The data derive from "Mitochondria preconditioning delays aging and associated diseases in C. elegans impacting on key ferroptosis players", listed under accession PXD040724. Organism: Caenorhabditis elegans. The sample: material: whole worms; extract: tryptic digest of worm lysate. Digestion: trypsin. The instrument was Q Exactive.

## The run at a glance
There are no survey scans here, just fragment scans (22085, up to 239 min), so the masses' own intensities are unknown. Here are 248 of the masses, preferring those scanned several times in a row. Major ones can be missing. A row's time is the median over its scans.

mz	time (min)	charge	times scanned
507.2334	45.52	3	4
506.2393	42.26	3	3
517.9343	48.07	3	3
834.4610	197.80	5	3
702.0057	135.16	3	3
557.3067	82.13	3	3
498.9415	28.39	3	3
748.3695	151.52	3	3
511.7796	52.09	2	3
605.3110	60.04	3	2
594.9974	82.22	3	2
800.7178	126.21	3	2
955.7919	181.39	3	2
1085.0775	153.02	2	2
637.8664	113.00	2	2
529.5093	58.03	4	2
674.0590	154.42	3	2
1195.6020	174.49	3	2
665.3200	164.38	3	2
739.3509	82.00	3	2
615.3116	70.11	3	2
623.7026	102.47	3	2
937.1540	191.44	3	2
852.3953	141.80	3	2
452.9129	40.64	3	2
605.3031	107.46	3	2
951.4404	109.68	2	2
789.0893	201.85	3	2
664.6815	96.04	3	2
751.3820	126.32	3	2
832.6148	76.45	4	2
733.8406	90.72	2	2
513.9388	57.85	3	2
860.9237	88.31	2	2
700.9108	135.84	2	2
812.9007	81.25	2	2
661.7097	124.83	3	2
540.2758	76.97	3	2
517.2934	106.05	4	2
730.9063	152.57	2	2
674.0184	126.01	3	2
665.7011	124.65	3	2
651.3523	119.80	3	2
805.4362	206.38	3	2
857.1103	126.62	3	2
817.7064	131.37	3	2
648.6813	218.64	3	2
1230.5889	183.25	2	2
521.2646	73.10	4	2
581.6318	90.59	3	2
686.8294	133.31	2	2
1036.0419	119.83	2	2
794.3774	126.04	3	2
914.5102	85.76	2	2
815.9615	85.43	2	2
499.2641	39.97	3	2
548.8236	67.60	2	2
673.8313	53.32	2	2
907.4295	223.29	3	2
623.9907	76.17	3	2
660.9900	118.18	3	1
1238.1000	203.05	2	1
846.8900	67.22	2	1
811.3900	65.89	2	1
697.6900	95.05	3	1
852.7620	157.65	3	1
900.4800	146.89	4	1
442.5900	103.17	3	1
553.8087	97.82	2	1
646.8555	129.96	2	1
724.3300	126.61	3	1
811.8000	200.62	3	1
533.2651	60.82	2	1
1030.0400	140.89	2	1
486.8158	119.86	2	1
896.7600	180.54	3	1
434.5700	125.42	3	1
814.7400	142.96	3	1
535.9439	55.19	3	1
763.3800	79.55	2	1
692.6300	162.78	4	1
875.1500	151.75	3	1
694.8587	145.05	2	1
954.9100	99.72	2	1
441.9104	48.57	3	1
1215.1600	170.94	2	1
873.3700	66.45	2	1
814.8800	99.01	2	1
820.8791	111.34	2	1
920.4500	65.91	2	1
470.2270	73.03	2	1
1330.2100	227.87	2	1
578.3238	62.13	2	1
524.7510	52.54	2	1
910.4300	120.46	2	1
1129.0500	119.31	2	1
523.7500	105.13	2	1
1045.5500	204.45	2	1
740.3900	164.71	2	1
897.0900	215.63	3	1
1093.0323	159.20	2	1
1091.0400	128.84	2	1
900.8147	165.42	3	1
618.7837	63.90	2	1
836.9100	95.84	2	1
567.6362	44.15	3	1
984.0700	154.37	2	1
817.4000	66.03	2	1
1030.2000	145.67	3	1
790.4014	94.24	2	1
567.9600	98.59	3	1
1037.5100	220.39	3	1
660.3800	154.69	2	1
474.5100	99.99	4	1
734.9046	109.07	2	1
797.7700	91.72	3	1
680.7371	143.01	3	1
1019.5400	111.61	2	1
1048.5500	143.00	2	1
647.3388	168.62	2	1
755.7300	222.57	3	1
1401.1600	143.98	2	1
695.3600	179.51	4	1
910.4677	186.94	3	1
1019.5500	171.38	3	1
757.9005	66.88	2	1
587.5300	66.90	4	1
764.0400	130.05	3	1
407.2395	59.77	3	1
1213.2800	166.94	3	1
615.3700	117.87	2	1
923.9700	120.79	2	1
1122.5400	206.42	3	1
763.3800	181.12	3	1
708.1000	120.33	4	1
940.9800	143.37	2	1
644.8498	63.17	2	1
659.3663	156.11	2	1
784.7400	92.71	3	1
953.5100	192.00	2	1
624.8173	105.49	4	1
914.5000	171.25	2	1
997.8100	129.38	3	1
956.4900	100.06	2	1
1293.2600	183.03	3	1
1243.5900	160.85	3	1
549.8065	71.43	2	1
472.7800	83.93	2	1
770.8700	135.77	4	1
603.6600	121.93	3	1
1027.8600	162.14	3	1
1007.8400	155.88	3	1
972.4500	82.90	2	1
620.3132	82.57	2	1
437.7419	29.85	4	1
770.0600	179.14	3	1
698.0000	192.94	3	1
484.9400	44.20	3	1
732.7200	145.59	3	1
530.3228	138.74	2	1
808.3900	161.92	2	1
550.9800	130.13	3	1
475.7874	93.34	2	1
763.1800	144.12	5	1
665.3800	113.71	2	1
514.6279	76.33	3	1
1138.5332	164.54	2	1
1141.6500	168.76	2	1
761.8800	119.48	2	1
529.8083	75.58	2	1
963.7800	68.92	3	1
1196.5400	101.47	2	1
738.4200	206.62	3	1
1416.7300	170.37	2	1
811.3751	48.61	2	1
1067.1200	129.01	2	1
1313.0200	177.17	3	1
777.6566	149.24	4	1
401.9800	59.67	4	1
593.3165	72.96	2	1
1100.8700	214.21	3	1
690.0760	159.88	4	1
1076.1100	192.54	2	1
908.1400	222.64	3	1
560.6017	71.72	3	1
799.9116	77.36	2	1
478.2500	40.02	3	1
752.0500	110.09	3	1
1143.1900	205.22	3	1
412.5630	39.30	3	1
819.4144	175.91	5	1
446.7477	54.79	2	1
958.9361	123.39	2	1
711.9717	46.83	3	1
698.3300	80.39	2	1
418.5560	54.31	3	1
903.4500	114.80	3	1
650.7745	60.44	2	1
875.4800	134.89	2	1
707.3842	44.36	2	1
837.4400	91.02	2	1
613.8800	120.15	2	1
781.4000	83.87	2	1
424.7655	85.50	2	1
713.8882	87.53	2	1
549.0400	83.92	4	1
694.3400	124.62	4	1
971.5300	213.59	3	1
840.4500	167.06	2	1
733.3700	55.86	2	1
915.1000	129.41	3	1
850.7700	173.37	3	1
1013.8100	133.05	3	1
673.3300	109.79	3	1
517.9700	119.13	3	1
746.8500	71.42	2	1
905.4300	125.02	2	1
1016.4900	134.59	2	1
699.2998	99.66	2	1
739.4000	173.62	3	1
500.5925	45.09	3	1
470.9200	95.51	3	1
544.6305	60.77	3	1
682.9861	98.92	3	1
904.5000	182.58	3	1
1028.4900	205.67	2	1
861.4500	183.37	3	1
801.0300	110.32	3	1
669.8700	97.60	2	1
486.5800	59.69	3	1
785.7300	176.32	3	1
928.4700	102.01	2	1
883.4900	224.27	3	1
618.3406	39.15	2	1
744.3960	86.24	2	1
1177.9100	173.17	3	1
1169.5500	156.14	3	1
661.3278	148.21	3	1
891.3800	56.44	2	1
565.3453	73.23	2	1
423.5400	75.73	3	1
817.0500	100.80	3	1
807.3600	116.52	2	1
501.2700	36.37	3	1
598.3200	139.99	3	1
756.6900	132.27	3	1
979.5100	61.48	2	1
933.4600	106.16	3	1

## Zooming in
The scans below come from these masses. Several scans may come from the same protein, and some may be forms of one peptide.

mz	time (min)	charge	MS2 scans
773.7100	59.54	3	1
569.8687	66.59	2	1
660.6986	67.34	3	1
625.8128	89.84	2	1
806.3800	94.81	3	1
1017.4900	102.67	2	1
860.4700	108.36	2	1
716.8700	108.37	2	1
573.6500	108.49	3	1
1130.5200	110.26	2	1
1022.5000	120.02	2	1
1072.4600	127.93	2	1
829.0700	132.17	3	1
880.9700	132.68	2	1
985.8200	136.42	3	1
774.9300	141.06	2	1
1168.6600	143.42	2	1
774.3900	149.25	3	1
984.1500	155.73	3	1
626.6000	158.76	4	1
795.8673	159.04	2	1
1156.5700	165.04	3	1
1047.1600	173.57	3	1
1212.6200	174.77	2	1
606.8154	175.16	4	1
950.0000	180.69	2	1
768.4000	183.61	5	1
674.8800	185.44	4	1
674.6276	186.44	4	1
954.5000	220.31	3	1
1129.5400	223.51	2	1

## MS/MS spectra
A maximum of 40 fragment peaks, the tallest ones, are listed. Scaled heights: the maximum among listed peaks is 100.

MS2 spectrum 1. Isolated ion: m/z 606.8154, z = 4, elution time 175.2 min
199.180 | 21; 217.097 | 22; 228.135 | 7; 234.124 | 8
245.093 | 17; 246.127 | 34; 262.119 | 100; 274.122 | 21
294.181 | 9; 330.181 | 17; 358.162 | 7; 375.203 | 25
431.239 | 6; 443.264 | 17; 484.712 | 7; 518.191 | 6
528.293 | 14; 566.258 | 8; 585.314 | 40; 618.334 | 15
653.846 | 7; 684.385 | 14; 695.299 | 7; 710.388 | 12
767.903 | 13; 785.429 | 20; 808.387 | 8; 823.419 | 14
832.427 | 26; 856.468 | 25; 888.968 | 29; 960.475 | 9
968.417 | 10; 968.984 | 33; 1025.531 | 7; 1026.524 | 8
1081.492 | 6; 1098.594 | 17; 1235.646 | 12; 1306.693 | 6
Candidate: FNIIC(cam)LEDLAHEIATVGPHFK, probability 0.99
From: Large ribosomal subunit protein uL30 (rpl-7, O01802)
Peak identities: b2+ 262.119, y5+ 585.314, int IC(cam)-CO 246.127, y17++ 968.984, y16++ 888.968, y15++ 832.427, b3+ 375.203, y8+ 856.468, int IC(cam) 274.122, y7+ 785.429, b2-NH3+ 245.093, y10+ 1098.594, y11++ 618.334, y6+ 684.385, y4+ 528.293, y15-H2O++ 823.419, y14++ 767.903, y11+ 1235.646, y13++ 710.388, y17-NH3++ 960.475, y2+ 294.181, a2+ 234.124, int NI 228.135, y18++ 1025.531, y12++ 653.846, int LED 358.162, y3+ 431.239, y12+ 1306.693, int C(cam)LED 518.191

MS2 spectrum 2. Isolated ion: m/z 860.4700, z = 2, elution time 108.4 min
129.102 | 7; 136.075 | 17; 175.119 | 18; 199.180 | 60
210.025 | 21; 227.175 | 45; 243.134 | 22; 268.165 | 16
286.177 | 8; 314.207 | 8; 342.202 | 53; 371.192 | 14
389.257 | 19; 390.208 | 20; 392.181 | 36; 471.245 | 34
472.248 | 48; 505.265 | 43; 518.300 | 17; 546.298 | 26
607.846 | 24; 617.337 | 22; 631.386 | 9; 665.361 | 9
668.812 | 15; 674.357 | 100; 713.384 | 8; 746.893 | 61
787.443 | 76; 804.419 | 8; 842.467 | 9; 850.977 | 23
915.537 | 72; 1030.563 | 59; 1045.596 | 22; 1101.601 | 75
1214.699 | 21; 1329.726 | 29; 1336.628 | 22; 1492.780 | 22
Candidate: LIYDLADKLGAGVGASR picked at isotope +1, probability 0.99
From: Probable electron transfer flavoprotein subunit alpha, mitochondrial (F27D4.1, Q93615)
Peak identities: y8+ 674.357, y9+ 787.443, y12+ 1101.601, y10+ 915.537, y15++ 746.893, a2+ 199.180, y11+ 1030.563, y5-NH3+ 472.248, b2+ 227.175, b4+ 505.265, int IYD 392.181, y6+ 546.298, y13++ 607.846, precursor-H2O++ 850.977, y15+ 1492.780, y7+ 617.337, b9+ 1045.596, y4+ 390.208, y1+ 175.119, imm. Y 136.075, y14++ 665.361, b7+ 804.419

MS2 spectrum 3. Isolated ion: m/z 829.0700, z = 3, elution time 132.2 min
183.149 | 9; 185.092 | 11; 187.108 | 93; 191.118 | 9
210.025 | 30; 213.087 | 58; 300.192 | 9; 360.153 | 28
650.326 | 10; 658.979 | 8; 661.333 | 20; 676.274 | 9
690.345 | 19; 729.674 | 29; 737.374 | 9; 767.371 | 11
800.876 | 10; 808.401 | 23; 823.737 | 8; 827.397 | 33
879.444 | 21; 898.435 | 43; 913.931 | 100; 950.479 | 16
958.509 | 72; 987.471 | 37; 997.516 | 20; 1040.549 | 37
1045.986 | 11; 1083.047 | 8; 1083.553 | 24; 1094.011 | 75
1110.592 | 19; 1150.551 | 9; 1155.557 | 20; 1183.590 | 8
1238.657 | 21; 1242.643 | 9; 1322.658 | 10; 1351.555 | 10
Candidate: SVLPDFPETEEMLVAHNDNLSK, probability 0.90
From: Vacuolar protein sorting-associated protein 35 (F59G1.3, A1X3T7)
Peak identities: y16++ 913.931, b2+ 187.108, y8+ 898.435, y17++ 987.471, y7+ 827.397, int PDF 360.153, y9+ 997.516, y6+ 690.345, y10+ 1110.592, y14++ 800.876, b3+ 300.192
Probably mixed in: LC(cam)YVAHDFESELAAAASSSSLEK/3 at m/z 829.05, with y8+ 808.401, y9+ 879.444, y10+ 950.479, b11+ 1351.555

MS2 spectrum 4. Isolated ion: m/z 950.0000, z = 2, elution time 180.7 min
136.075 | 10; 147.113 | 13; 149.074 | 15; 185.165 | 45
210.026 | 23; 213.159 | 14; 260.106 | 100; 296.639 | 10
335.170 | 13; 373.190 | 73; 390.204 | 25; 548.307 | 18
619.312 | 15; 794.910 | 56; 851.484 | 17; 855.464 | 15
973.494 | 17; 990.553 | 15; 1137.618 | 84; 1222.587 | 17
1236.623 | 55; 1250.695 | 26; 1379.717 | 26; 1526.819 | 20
Candidate: MQLFEIFSEQATTLIK, probability 0.90
From: Vacuolar protein sorting-associated protein 35 (F59G1.3, A1X3T7)
Peak identities: b2+ 260.106, y10+ 1137.618, b3+ 373.190, y12+ 1379.717, y11+ 1250.695, int LFE 390.204, y13+ 1526.819, y9+ 990.553, y1+ 147.113

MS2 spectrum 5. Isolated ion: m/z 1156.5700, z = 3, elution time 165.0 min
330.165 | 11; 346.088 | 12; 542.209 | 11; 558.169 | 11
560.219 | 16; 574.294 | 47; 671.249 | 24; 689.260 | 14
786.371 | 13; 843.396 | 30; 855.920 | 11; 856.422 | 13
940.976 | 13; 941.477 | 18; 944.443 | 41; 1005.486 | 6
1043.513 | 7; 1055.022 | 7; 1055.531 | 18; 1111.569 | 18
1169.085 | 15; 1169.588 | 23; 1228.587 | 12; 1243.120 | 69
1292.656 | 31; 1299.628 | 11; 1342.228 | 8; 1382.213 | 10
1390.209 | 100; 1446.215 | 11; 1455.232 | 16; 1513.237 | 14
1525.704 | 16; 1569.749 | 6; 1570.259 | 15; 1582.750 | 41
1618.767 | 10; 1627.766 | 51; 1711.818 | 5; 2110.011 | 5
Candidate: TLDDDEPVVFDIVEGLKGPEAANVTGPDGENVR, probability 0.99
From: CSD domain-containing protein (cey-4, G5EDV3)
Peak identities: y5+ 574.294, y16+ 1582.750, y9+ 944.443, y8+ 843.396, b6-H2O+ 671.249, y23++ 13C 1169.588, y22++ 1111.569, y19++ 13C 941.477, b5+ 560.219, y15+ 1525.704, y30++ 13C 1570.259, y23++ 1169.085, b6+ 689.260, y7+ 786.371, y19++ 940.976, y17++ 13C 856.422, y12+ 1228.587, int DDD 346.088, y13+ 1299.628, b5-H2O+ 542.209, y28-NH3++ 1446.215, b3+ 330.165, y17++ 855.920, y31-NH3++ 1618.767, y21++ 1055.022, y10+ 1043.513, y30++ 1569.749, y20++ 1005.486

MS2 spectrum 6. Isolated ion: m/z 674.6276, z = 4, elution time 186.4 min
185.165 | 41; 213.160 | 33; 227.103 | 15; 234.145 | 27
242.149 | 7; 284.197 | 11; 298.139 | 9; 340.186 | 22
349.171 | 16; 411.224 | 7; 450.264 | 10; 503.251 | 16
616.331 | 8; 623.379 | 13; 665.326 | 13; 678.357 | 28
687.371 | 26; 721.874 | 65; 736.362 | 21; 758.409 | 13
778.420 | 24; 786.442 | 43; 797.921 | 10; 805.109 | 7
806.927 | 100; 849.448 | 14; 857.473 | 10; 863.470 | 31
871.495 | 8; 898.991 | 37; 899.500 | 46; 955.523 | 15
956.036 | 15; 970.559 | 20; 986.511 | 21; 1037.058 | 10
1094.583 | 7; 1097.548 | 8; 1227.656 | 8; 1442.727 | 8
Candidate: IVAPELYIAIGISGAIQHLAGMKDSK, probability 0.99
From: Probable electron transfer flavoprotein subunit alpha, mitochondrial (F27D4.1, Q93615)
Peak identities: y16++ 806.927, y14++ 721.874, y18++ 13C 899.500, b7+ 786.442, a2+ 185.165, y18++ 898.991, b2+ 213.160, y17++ 863.470, y13++ 678.357, y2+ 234.145, int PELYIA 687.371, y15++ 778.420, int PEL 340.186, y7+ 736.362, y9+ 986.511, b9+ 970.559, int PELY 503.251, y3+ 349.171, int PE 227.103, y19++ 955.523, y8+ 849.448, b6+ 623.379, y6+ 665.326, b3+ 284.197, y16-H2O++ 797.921, y20++ 1037.058, int APE 298.139, y10-NH3+ 1097.548, int PELYI 616.331, y14+ 1442.727, y11+ 1227.656, int IQ 242.149, int APEL 411.224

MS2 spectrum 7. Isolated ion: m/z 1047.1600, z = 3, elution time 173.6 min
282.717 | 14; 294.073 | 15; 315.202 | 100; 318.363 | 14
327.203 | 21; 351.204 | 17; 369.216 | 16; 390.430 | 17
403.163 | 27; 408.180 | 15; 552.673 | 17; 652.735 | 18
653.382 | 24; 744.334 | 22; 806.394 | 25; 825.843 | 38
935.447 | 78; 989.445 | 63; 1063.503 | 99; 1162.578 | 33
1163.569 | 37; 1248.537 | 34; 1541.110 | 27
Candidate: LYMDSMHELQC(cam)LEVNLVQEYAQEPAK picked at isotope +1, probability 0.70; else LYMDSMHELQC(cam)LEVN(deam)LVQEYAQEPAK, probability 0.20
From: Vacuolar protein sorting-associated protein 35 (F59G1.3, A1X3T7)
Peak identities (first sequence): y3+ 315.202, y9+ 1063.503, y8+ 935.447, b13++ 825.843, b10+ 1248.537, y10+ 1162.578, int C(cam)LE 403.163, y7+ 806.394, int VNL 327.203

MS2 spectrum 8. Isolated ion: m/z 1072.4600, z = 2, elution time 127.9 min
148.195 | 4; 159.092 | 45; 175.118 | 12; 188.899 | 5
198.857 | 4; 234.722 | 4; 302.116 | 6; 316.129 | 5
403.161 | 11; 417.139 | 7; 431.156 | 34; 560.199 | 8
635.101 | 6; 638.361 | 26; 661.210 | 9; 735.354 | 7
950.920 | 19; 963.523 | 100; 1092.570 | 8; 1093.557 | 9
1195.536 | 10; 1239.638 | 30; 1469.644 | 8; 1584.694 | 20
Candidate: (ac)-SDWEDDDFEPEVSTFKR, probability 0.99
From: Eukaryotic translation initiation factor 3 30 kDa subunit (eif-3.j, Q9XWP7)
Peak identities: y8+ 963.523, imm. W 159.092, b3+ 431.156, y10+ 1239.638, y5+ 638.361, y1+ 175.118, a3+ 403.161, b4+ 560.199, y9+ 1092.570, y12++ 735.354, int WE 316.129

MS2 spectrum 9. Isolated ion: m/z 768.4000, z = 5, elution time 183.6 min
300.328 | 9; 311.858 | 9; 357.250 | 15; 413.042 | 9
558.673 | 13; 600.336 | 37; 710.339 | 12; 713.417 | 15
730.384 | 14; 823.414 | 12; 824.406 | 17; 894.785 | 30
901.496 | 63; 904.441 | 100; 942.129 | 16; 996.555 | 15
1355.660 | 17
Candidate: LPPQHC(cam)DKNLTDLIDLC(cam)PHLVDDLLSTIDQPLK picked at isotope +1, probability 0.60; else anything else, probability 0.40
From: F-actin-capping protein subunit beta (cap-2, P34686), if the peptide is right
Peak identities: y8+ 901.496, y5+ 600.336, b23++ 1355.660, y9-H2O+ 996.555, y6+ 713.417, y3+ 357.250, b12++ 710.339, b14++ 823.414

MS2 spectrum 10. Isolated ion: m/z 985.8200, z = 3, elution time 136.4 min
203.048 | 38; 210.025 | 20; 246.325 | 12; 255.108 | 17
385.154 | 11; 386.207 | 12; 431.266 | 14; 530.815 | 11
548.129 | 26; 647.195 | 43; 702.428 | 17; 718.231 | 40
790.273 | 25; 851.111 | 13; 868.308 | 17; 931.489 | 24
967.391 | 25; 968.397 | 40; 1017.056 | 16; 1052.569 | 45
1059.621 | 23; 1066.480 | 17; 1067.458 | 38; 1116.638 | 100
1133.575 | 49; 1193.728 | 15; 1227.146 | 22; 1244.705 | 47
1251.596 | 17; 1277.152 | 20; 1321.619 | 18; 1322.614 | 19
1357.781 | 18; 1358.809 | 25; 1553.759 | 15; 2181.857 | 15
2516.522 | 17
Candidate: none found

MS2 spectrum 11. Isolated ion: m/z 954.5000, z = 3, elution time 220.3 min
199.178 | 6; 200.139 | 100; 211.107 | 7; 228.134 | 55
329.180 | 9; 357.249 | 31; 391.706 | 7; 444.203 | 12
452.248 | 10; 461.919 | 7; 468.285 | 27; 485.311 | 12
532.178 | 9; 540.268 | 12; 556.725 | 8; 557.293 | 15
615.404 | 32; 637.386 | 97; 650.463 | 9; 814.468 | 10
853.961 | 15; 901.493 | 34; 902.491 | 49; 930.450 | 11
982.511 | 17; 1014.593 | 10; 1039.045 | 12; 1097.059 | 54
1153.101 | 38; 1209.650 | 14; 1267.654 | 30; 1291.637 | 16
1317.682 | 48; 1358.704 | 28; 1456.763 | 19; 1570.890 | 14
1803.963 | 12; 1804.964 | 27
Candidate: NLTDLIDLC(cam)PHLVDDLLSTIDQPLK, probability 0.99
From: F-actin-capping protein subunit beta (cap-2, P34686)
Peak identities: a2+ 200.139, b2+ 228.134, y16++ 902.491, y23++ 1317.682, y20++ 1153.101, y8+ 901.493, y3+ 357.249, y4-NH3+ 468.285, y13+ 1456.763, y17++ 982.511, y15++ 853.961, b5+ 557.293, y21++ 1209.650, y18++ 1039.045, y16+ 1803.963, y4+ 485.311, b5-NH3+ 540.268, b4+ 444.203, y7+ 814.468, y9+ 1014.593, b3+ 329.180, b2-NH3+ 211.107

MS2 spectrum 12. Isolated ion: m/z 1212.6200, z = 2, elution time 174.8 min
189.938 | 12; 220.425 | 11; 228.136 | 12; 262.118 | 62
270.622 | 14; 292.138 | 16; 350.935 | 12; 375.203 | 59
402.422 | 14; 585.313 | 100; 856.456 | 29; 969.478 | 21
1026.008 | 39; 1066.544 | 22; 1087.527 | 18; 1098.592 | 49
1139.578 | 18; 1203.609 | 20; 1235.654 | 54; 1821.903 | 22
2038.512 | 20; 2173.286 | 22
Same neutral mass as scan 1, in a different charge state and at about the same time. The peaks in common include scan 1's b2+, b3+, y5+, y8+, y10+ and y11+.
Candidate: FNIIC(cam)LEDLAHEIATVGPHFK, probability 0.90
From: Large ribosomal subunit protein uL30 (rpl-7, O01802)
Peak identities: y5+ 585.313, b2+ 262.118, b3+ 375.203, y11+ 1235.654, y10+ 1098.592, y8+ 856.456, b16-H2O+ 1821.903, precursor-H2O++ 1203.609, b20++ 1139.578, int GPH 292.138, int NI 228.136

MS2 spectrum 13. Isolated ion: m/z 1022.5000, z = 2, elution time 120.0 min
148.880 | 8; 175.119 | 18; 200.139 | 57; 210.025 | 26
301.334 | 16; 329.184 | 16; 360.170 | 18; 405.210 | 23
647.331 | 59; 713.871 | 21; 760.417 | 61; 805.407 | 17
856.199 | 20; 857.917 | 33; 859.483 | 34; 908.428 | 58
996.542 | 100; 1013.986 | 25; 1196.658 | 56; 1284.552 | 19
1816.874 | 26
Candidate: NITGC(cam)WDSIHVIEITER picked at isotope +1, probability 0.80; else N(deam)ITGC(cam)WDSIHVIEITER, probability 0.15
From: F-actin-capping protein subunit beta (cap-2, P34686)
Peak identities (first sequence): y8+ 996.542, y6+ 760.417, y5+ 647.331, y15++ 908.428, a2+ 200.139, y10+ 1196.658, y7+ 859.483, y14++ 857.917, y3+ 405.210, y1+ 175.119, b3+ 329.184

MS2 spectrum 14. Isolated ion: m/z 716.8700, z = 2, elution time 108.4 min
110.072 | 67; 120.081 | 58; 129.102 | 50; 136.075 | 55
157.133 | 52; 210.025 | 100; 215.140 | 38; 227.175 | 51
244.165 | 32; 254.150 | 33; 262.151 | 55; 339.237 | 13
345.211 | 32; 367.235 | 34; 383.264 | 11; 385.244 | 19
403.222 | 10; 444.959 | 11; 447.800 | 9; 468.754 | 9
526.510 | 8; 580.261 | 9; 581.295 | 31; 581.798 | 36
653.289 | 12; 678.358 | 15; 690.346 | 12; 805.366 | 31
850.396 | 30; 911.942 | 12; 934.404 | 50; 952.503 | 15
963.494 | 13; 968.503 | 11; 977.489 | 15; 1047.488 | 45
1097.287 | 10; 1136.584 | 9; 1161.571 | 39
Candidate: ALSILEDDVVDSR picked at isotope +1, probability 0.90
From: Vacuolar protein sorting-associated protein 35 (F59G1.3, A1X3T7)
Peak identities: y2+ 262.151, a2+ 157.133, y8+ 934.404, y9+ 1047.488, b4-H2O+ 367.235, b3-H2O+ 254.150, a3+ 244.165, y7+ 805.366, b4+ 385.244, y6+ 690.346

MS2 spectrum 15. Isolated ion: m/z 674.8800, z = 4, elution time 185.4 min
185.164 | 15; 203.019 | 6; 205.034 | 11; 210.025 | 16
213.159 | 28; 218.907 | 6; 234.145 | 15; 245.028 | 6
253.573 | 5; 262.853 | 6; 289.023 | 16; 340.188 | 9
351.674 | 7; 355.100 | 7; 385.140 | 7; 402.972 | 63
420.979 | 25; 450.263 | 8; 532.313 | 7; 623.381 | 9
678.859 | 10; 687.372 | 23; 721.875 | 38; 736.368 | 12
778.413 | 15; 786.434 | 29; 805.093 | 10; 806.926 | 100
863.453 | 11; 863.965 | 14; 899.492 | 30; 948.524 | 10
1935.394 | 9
Candidate: IVAPELYIAIGISGAIQHLAGMKDSK picked at isotope +1, probability 0.90
From: Probable electron transfer flavoprotein subunit alpha, mitochondrial (F27D4.1, Q93615)
Peak identities: y16++ 806.926, y14++ 721.875, b7+ 786.434, b2+ 213.159, int PELYIA 687.372, y15++ 778.413, y2+ 234.145, a2+ 185.164, y7+ 736.368, y17++ 863.453, b6+ 623.381, int PEL 340.188

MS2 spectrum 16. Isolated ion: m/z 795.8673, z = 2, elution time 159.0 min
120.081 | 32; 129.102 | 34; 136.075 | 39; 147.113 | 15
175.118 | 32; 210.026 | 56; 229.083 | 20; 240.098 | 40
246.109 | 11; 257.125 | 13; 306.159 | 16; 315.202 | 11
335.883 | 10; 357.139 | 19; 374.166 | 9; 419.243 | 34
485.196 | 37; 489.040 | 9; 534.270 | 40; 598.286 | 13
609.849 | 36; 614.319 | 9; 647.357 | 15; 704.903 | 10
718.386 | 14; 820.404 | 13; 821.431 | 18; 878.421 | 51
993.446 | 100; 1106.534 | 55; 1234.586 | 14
Candidate: (ac)-GEQQLDC(cam)ALDLMR, probability 0.99
From: F-actin-capping protein subunit beta (cap-2, P34686)
Peak identities: y8+ 993.446, y9+ 1106.534, y7+ 878.421, y4+ 534.270, b4+ 485.196, y3+ 419.243, y1+ 175.118, b2+ 229.083, b3+ 357.139, y2+ 306.159, y5+ 647.357, y6+ 718.386, y10+ 1234.586, b5+ 598.286, int QQ 257.125

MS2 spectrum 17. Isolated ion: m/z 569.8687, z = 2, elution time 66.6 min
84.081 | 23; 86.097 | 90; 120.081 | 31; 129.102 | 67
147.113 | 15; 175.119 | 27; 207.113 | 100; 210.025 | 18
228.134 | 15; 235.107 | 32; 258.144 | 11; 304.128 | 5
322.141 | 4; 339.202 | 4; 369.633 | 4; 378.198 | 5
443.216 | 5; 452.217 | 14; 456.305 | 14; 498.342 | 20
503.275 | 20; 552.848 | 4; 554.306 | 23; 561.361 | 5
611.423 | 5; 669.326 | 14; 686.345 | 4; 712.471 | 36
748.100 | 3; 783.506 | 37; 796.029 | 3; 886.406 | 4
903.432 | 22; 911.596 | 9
Candidate: LNKATLPLLR, probability 0.99
From: Large ribosomal subunit protein uL30 (rpl-7, O01802)
Peak identities: imm. L/I 86.097, y7+ 783.506, y6+ 712.471, y1+ 175.119, imm. K-NH3 84.081, y4+ 498.342, b2+ 228.134, y8++ 456.305, y8+ 911.596, y5+ 611.423, precursor-NH3++ 561.361, b3-NH3+ 339.202
Probably mixed in: SFSFDHLER/2 at m/z 569.27, with b2+ 235.107, b3+ 322.141, y4+ 554.306, y5+ 669.326, y7+ 903.432

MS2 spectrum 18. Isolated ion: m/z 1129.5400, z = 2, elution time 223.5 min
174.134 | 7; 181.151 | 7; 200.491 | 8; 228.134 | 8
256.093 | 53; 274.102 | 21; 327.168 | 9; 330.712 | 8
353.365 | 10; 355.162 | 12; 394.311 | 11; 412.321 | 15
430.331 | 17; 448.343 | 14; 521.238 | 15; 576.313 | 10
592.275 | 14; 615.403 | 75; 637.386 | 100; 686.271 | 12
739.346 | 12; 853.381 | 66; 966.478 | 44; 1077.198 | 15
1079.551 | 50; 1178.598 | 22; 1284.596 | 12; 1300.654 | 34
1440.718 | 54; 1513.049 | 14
Candidate: DGTVDDTIDFVLINFAEMNK picked at isotope +1, probability 0.90
From: Vacuolar protein sorting-associated protein 35 (F59G1.3, A1X3T7)
Peak identities: y7+ 853.381, y12+ 1440.718, b3-H2O+ 256.093, y9+ 1079.551, y8+ 966.478, b3+ 274.102, y4+ 521.238, y5+ 592.275, y6+ 739.346, b7-H2O+ 686.271, b4-H2O+ 355.162, int IN 228.134

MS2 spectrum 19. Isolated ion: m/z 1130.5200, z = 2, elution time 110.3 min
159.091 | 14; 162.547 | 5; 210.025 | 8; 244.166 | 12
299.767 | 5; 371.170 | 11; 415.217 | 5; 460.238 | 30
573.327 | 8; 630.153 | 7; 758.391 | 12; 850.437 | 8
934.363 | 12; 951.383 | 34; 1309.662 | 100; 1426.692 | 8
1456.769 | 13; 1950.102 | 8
Candidate: SPWSNTYDPPLEDGQLPSEK, probability 0.90
From: F-actin-capping protein subunit beta (cap-2, P34686)
Peak identities: y12+ 1309.662, b8+ 951.383, y4+ 460.238, imm. W 159.091, b8-NH3+ 934.363, b3+ 371.170, y5+ 573.327

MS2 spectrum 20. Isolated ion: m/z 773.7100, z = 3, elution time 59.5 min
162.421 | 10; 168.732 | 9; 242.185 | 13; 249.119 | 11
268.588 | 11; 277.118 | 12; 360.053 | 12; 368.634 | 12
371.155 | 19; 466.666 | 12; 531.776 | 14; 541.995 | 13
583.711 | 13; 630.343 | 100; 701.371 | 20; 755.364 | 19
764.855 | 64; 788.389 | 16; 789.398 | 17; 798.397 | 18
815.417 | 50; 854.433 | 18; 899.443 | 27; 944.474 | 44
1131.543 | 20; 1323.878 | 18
Candidate: GTSFEPAKEGGSGAVENAPSADIK, probability 0.90
From: Probable electron transfer flavoprotein subunit alpha, mitochondrial (F27D4.1, Q93615)
Peak identities: y6+ 630.343, y8+ 815.417, y9+ 944.474, y19++ 899.443, y23++ 1131.543, y7+ 701.371, int PSAD 371.155, y8-NH3+ 798.397, y2-H2O+ 242.185, int FE 277.118, int FE-CO 249.119

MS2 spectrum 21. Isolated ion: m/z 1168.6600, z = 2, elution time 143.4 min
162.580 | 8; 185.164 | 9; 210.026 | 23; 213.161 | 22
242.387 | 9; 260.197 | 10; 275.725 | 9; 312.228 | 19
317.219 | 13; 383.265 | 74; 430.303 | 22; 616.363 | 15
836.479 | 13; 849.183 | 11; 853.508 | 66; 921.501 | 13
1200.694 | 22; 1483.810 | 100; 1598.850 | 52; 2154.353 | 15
Candidate: VIVAINKDPDAPIFQVADIGLK, probability 0.90
From: Probable electron transfer flavoprotein subunit alpha, mitochondrial (F27D4.1, Q93615)
Peak identities: y14+ 1483.810, b4+ 383.265, b8+ 853.508, y15+ 1598.850, y11+ 1200.694, y4+ 430.303, b2+ 213.161, b3+ 312.228, y6+ 616.363, y3+ 317.219, b8-NH3+ 836.479, y2+ 260.197, a2+ 185.164

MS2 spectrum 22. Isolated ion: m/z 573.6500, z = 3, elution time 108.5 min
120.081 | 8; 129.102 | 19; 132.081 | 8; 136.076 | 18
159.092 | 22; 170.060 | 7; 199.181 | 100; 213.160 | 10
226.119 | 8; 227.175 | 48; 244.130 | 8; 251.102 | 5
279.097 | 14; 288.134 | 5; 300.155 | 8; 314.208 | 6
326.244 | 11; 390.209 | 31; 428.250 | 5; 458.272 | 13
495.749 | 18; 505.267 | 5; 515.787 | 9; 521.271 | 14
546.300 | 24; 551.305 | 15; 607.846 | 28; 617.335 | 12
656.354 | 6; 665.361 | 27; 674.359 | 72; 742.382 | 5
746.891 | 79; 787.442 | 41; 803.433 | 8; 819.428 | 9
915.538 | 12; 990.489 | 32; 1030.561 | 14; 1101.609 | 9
Candidate: LIYDLADKLGAGVGASR, probability 0.99
From: Probable electron transfer flavoprotein subunit alpha, mitochondrial (F27D4.1, Q93615)
Peak identities: a2+ 199.181, y15++ 746.891, y8+ 674.359, b2+ 227.175, y9+ 787.442, y4+ 390.209, y13++ 607.846, y6+ 546.300, imm. Y 136.076, y12++ 551.305, int YD 279.097, y11+ 1030.561, y10++ 458.272, y10+ 915.538, y7+ 617.335, y12+ 1101.609, y11++ 515.787, y16++ 803.433, int DK 244.130, int DLA 300.155, y8-H2O+ 656.354, int LADK 428.250, b4+ 505.267, int YD-CO 251.102

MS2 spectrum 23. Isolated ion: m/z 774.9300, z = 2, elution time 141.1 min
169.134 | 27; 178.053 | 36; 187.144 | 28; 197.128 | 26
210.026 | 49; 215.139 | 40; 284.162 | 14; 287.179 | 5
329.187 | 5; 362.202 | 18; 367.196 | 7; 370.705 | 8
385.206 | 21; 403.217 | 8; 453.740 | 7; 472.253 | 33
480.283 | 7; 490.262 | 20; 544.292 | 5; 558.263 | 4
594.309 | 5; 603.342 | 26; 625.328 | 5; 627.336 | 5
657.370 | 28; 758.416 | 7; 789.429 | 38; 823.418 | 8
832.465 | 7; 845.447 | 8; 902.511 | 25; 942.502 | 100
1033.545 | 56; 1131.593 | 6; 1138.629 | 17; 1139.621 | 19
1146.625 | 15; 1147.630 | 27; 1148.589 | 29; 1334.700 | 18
Candidate: LTSTIMLWLQTNK, probability 0.99
From: F-actin-capping protein subunit beta (cap-2, P34686)
Peak identities: y8+ 1033.545, b2+ 215.139, y6+ 789.429, y4-H2O+ 472.253, a2+ 187.144, y5+ 603.342, b2-H2O+ 197.128, y7+ 902.511, b4-H2O+ 385.206, y4+ 490.262, y3+ 362.202, y11+ 1334.700, y9+ 1146.625, b3-H2O+ 284.162, b4+ 403.217, int IMLW 544.292

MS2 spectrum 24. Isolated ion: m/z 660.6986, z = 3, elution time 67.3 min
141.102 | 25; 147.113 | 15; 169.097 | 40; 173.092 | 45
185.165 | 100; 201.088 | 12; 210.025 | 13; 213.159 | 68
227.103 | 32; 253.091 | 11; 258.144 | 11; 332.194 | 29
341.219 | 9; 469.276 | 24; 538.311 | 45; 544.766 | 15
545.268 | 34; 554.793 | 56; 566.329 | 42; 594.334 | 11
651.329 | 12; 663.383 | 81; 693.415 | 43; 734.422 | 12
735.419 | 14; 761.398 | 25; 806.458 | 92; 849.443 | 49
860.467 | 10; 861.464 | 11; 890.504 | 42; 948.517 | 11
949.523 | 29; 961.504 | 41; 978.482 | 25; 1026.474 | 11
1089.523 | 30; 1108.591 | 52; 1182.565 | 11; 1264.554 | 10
Candidate: AEPAPEPVKIVDAPPPPQK, probability 0.99
From: Eukaryotic translation initiation factor 3 30 kDa subunit (eif-3.j, Q9XWP7)
Peak identities: int IV-CO 185.165, y15++ 806.458, y6+ 663.383, int IV 213.159, y8+ 849.443, a2+ 173.092, y13++ 693.415, y5+ 566.329, y17++ 890.504, int PA 169.097, int EP 227.103, y6++ 332.194, int PA-CO 141.102, y4+ 469.276, y1+ 147.113, y7+ 734.422, b2+ 201.088, y2-NH3+ 258.144, y9+ 948.517

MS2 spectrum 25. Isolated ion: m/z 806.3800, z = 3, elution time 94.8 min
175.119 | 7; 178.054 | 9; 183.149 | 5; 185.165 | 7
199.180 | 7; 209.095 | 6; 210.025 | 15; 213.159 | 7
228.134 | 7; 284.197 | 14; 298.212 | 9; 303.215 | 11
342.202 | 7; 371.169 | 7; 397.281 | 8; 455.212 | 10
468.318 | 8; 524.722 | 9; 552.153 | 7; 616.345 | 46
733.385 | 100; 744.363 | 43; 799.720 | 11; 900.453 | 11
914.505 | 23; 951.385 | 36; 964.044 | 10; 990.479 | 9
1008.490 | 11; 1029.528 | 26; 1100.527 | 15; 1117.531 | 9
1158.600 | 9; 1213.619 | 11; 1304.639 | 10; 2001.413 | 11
Candidate: SPWSNTYDPPLEDGQLPSEKR picked at isotope +1, probability 0.75; else SPWSN(deam)TYDPPLEDGQLPSEKR, probability 0.15
From: F-actin-capping protein subunit beta (cap-2, P34686)
Peak identities (first sequence): y13++ 733.385, y5+ 616.345, b8+ 951.385, y9+ 1029.528, y8+ 914.505, y2+ 303.215, int PLED 455.212, b3+ 371.169, y1+ 175.119

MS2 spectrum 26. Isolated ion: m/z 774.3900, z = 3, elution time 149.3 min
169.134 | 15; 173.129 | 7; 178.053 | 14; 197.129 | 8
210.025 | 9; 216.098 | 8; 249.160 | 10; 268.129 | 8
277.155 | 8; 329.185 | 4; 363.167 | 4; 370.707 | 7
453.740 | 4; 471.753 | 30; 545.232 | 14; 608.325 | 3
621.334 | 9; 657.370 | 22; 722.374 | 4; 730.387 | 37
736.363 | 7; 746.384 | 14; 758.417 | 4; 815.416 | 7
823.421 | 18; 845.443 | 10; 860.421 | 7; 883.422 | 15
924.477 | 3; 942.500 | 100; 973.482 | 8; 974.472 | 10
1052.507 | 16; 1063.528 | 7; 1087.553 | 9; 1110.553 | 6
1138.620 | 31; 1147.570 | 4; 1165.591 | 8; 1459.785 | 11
Candidate: EATNFLWPFKLNNPTGGWTK, probability 0.90
From: Large ribosomal subunit protein uL30 (rpl-7, O01802)
Peak identities: y13++ 730.387, y14++ 823.421, y7+ 746.384, b5-H2O+ 545.232, y13+ 1459.785, y9+ 974.472, y10+ 1087.553, int TGG 216.098, y8+ 860.421, b12-H2O++ 722.374, int TNF 363.167, y11++ 608.325

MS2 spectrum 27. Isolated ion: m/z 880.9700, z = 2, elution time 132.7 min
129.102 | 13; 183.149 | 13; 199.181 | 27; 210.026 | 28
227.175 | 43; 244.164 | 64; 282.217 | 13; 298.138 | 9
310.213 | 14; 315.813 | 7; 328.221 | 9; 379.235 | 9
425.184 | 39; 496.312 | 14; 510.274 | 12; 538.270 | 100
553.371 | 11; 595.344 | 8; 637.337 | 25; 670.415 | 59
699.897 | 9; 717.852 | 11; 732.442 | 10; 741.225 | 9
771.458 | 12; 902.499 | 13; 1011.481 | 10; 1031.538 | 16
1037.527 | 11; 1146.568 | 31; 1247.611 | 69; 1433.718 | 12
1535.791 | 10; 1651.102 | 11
Candidate: LLTSVTDEMTPAEILK, probability 0.99
From: Eukaryotic translation initiation factor 3 30 kDa subunit (eif-3.j, Q9XWP7)
Peak identities: y11+ 1247.611, y6+ 670.415, b2+ 227.175, y10+ 1146.568, a2+ 199.181, y9+ 1031.538, b5-H2O+ 496.312, b3-H2O+ 310.213, y1-H2O+ 129.102, y8+ 902.499, y13+ 1433.718, y7+ 771.458, b3+ 328.221, int PAE 298.138

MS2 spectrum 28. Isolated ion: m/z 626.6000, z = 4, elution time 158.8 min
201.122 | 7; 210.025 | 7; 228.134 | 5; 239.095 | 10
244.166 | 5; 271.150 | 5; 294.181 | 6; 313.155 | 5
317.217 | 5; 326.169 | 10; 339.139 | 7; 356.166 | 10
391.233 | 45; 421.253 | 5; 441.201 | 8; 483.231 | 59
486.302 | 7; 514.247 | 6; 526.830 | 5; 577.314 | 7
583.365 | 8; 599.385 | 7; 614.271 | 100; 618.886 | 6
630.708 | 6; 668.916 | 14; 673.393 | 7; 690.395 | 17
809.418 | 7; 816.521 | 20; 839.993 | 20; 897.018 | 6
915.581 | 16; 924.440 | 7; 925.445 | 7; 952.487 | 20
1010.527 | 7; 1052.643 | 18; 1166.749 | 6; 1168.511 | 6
Candidate: NRPDMPLDDIVALHVSLVSLAVK picked at isotope +1, probability 0.99
From: Vacuolar protein sorting-associated protein 35 (F59G1.3, A1X3T7)
Peak identities: b5+ 614.271, b4+ 483.231, y16++ 839.993, y8+ 816.521, y10+ 1052.643, y9+ 915.581, int PLD 326.169, b6++ 356.166, y11++ 583.365, int PLDD 441.201, int SL 201.122, y6-NH3+ 599.385, y12++ 618.886, y10++ 526.830, b2+ 271.150, int VALH 421.253, y3+ 317.217

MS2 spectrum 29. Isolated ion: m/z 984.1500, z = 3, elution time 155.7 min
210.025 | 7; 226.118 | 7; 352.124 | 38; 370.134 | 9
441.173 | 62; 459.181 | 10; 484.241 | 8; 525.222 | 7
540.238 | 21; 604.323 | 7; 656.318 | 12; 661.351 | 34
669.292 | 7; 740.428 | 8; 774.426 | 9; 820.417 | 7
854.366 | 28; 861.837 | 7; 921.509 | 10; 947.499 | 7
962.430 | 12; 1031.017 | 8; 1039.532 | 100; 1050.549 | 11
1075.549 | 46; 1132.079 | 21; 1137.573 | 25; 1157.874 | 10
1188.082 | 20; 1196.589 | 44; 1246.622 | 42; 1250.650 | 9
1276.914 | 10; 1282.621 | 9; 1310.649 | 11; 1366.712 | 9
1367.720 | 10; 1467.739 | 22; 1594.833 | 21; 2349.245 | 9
Candidate: EGGSGAVENAPSADIKTDLSEFLGQELSK picked at isotope +1, probability 0.90
From: Probable electron transfer flavoprotein subunit alpha, mitochondrial (F27D4.1, Q93615)
Peak identities: y19++ 1039.532, b6-H2O+ 441.173, y22++ 1196.589, y6+ 661.351, b10-H2O+ 854.366, y10+ 1137.573, y21++ 1132.079, b7-H2O+ 540.238, y14+ 1594.833, y22-NH3++ 1188.082, y9+ 1050.549, y8+ 921.509, b6+ 459.181, b5-H2O+ 370.134, y7+ 774.426, y11+ 1250.650, y19-NH3++ 1031.017, int PSADI 484.241, b8-H2O+ 669.292, y5+ 604.323, y17++ 947.499

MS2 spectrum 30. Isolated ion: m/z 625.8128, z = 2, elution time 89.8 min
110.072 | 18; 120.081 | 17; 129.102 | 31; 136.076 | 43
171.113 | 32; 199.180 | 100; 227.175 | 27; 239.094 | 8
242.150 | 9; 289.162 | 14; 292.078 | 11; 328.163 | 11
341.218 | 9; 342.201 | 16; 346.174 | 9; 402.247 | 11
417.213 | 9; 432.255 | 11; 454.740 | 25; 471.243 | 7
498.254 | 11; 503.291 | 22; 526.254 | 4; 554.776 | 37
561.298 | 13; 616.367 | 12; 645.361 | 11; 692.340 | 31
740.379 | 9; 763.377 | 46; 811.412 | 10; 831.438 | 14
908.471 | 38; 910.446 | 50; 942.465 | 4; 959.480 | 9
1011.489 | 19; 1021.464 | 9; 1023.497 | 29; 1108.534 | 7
Candidate: AAPTFAMESLGR, probability 0.99
From: Eukaryotic translation initiation factor 3 30 kDa subunit (eif-3.j, Q9XWP7)
Peak identities: y8+ 910.446, y7+ 763.377, y10++ 554.776, y6+ 692.340, y9+ 1011.489, imm. F 120.081, y5+ 561.298, int PTF-H2O 328.163, y4+ 432.255, int APTF 417.213, int PTF 346.174, y10+ 1108.534

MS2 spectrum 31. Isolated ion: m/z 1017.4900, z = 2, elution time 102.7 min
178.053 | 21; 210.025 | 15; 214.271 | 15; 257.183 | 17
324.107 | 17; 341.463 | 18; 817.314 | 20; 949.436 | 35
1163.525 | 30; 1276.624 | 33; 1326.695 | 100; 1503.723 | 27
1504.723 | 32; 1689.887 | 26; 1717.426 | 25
Candidate: TQDNAVQLDVSAEADSLEK picked at isotope +1, probability 0.55; else anything else, probability 0.45
From: Vacuolar protein sorting-associated protein 35 (F59G1.3, A1X3T7), if the peptide is right
Peak identities: y9+ 949.436, y12+ 1276.624, y11+ 1163.525

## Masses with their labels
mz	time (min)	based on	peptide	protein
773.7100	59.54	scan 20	GTSFEPAKEGGSGAVENAPSADIK	F27D4.1
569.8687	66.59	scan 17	LNKATLPLLR	rpl-7
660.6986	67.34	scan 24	AEPAPEPVKIVDAPPPPQK	eif-3.j
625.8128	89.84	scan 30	AAPTFAMESLGR	eif-3.j
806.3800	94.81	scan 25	SPWSNTYDPPLEDGQLPSEKR picked at isotope +1 (uncertain)	cap-2
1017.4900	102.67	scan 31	TQDNAVQLDVSAEADSLEK picked at isotope +1 (uncertain)	F59G1.3, if the peptide is right
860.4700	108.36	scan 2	LIYDLADKLGAGVGASR picked at isotope +1	F27D4.1
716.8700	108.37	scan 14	ALSILEDDVVDSR picked at isotope +1	F59G1.3
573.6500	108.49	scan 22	LIYDLADKLGAGVGASR	F27D4.1
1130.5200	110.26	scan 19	SPWSNTYDPPLEDGQLPSEK	cap-2
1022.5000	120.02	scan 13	NITGC(cam)WDSIHVIEITER picked at isotope +1 (uncertain)	cap-2
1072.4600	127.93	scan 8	(ac)-SDWEDDDFEPEVSTFKR	eif-3.j
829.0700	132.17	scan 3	SVLPDFPETEEMLVAHNDNLSK	F59G1.3
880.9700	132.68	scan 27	LLTSVTDEMTPAEILK	eif-3.j
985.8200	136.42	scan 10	unknown	-
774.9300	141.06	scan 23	LTSTIMLWLQTNK	cap-2
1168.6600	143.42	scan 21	VIVAINKDPDAPIFQVADIGLK	F27D4.1
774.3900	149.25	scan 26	EATNFLWPFKLNNPTGGWTK	rpl-7
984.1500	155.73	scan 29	EGGSGAVENAPSADIKTDLSEFLGQELSK picked at isotope +1	F27D4.1
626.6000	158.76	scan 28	NRPDMPLDDIVALHVSLVSLAVK picked at isotope +1	F59G1.3
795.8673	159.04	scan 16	(ac)-GEQQLDC(cam)ALDLMR	cap-2
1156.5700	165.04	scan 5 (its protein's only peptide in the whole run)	TLDDDEPVVFDIVEGLKGPEAANVTGPDGENVR	cey-4 (rests on one peptide)
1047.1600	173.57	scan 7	LYMDSMHELQC(cam)LEVNLVQEYAQEPAK picked at isotope +1 (uncertain)	F59G1.3
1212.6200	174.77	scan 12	FNIIC(cam)LEDLAHEIATVGPHFK	rpl-7
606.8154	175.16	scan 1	FNIIC(cam)LEDLAHEIATVGPHFK	rpl-7
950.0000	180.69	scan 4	MQLFEIFSEQATTLIK	F59G1.3
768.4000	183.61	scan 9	LPPQHC(cam)DKNLTDLIDLC(cam)PHLVDDLLSTIDQPLK picked at isotope +1 (uncertain)	cap-2, if the peptide is right
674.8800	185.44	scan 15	IVAPELYIAIGISGAIQHLAGMKDSK picked at isotope +1	F27D4.1
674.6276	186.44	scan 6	IVAPELYIAIGISGAIQHLAGMKDSK	F27D4.1
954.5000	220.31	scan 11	NLTDLIDLC(cam)PHLVDDLLSTIDQPLK	cap-2
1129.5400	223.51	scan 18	DGTVDDTIDFVLINFAEMNK picked at isotope +1	F59G1.3

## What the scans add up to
- Scans 1, 12, 17 and 26: 3 peptides of Large ribosomal subunit protein uL30 (rpl-7, O01802). These scans cover residues 121-130 and 178-218 of its 244 residues.
- Scans 2, 6, 15, 20, 21, 22 and 29: 5 peptides of Probable electron transfer flavoprotein subunit alpha, mitochondrial (F27D4.1, Q93615). These scans cover residues 171-207, 234-250 and 270-317 of its 332 residues.
- Scans 3, 4, 7, 14, 18 and 28: 6 peptides of Vacuolar protein sorting-associated protein 35 (F59G1.3, A1X3T7). These scans cover residues 70-95, 164-185, 194-213, 344-382 and 633-645 of its 826 residues. Scan 31 may belong here too.
- Scans 8, 24, 27 and 30: 4 peptides of Eukaryotic translation initiation factor 3 30 kDa subunit (eif-3.j, Q9XWP7). These scans cover residues 2-37, 48-59 and 133-148 of its 212 residues.
- Scans 11, 13, 16, 19, 23 and 25: 6 peptides of F-actin-capping protein subunit beta (cap-2, P34686). These scans cover residues 2-14, 24-48, 73-93, 144-160 and 168-180 of its 270 residues. Scan 9 may belong here too.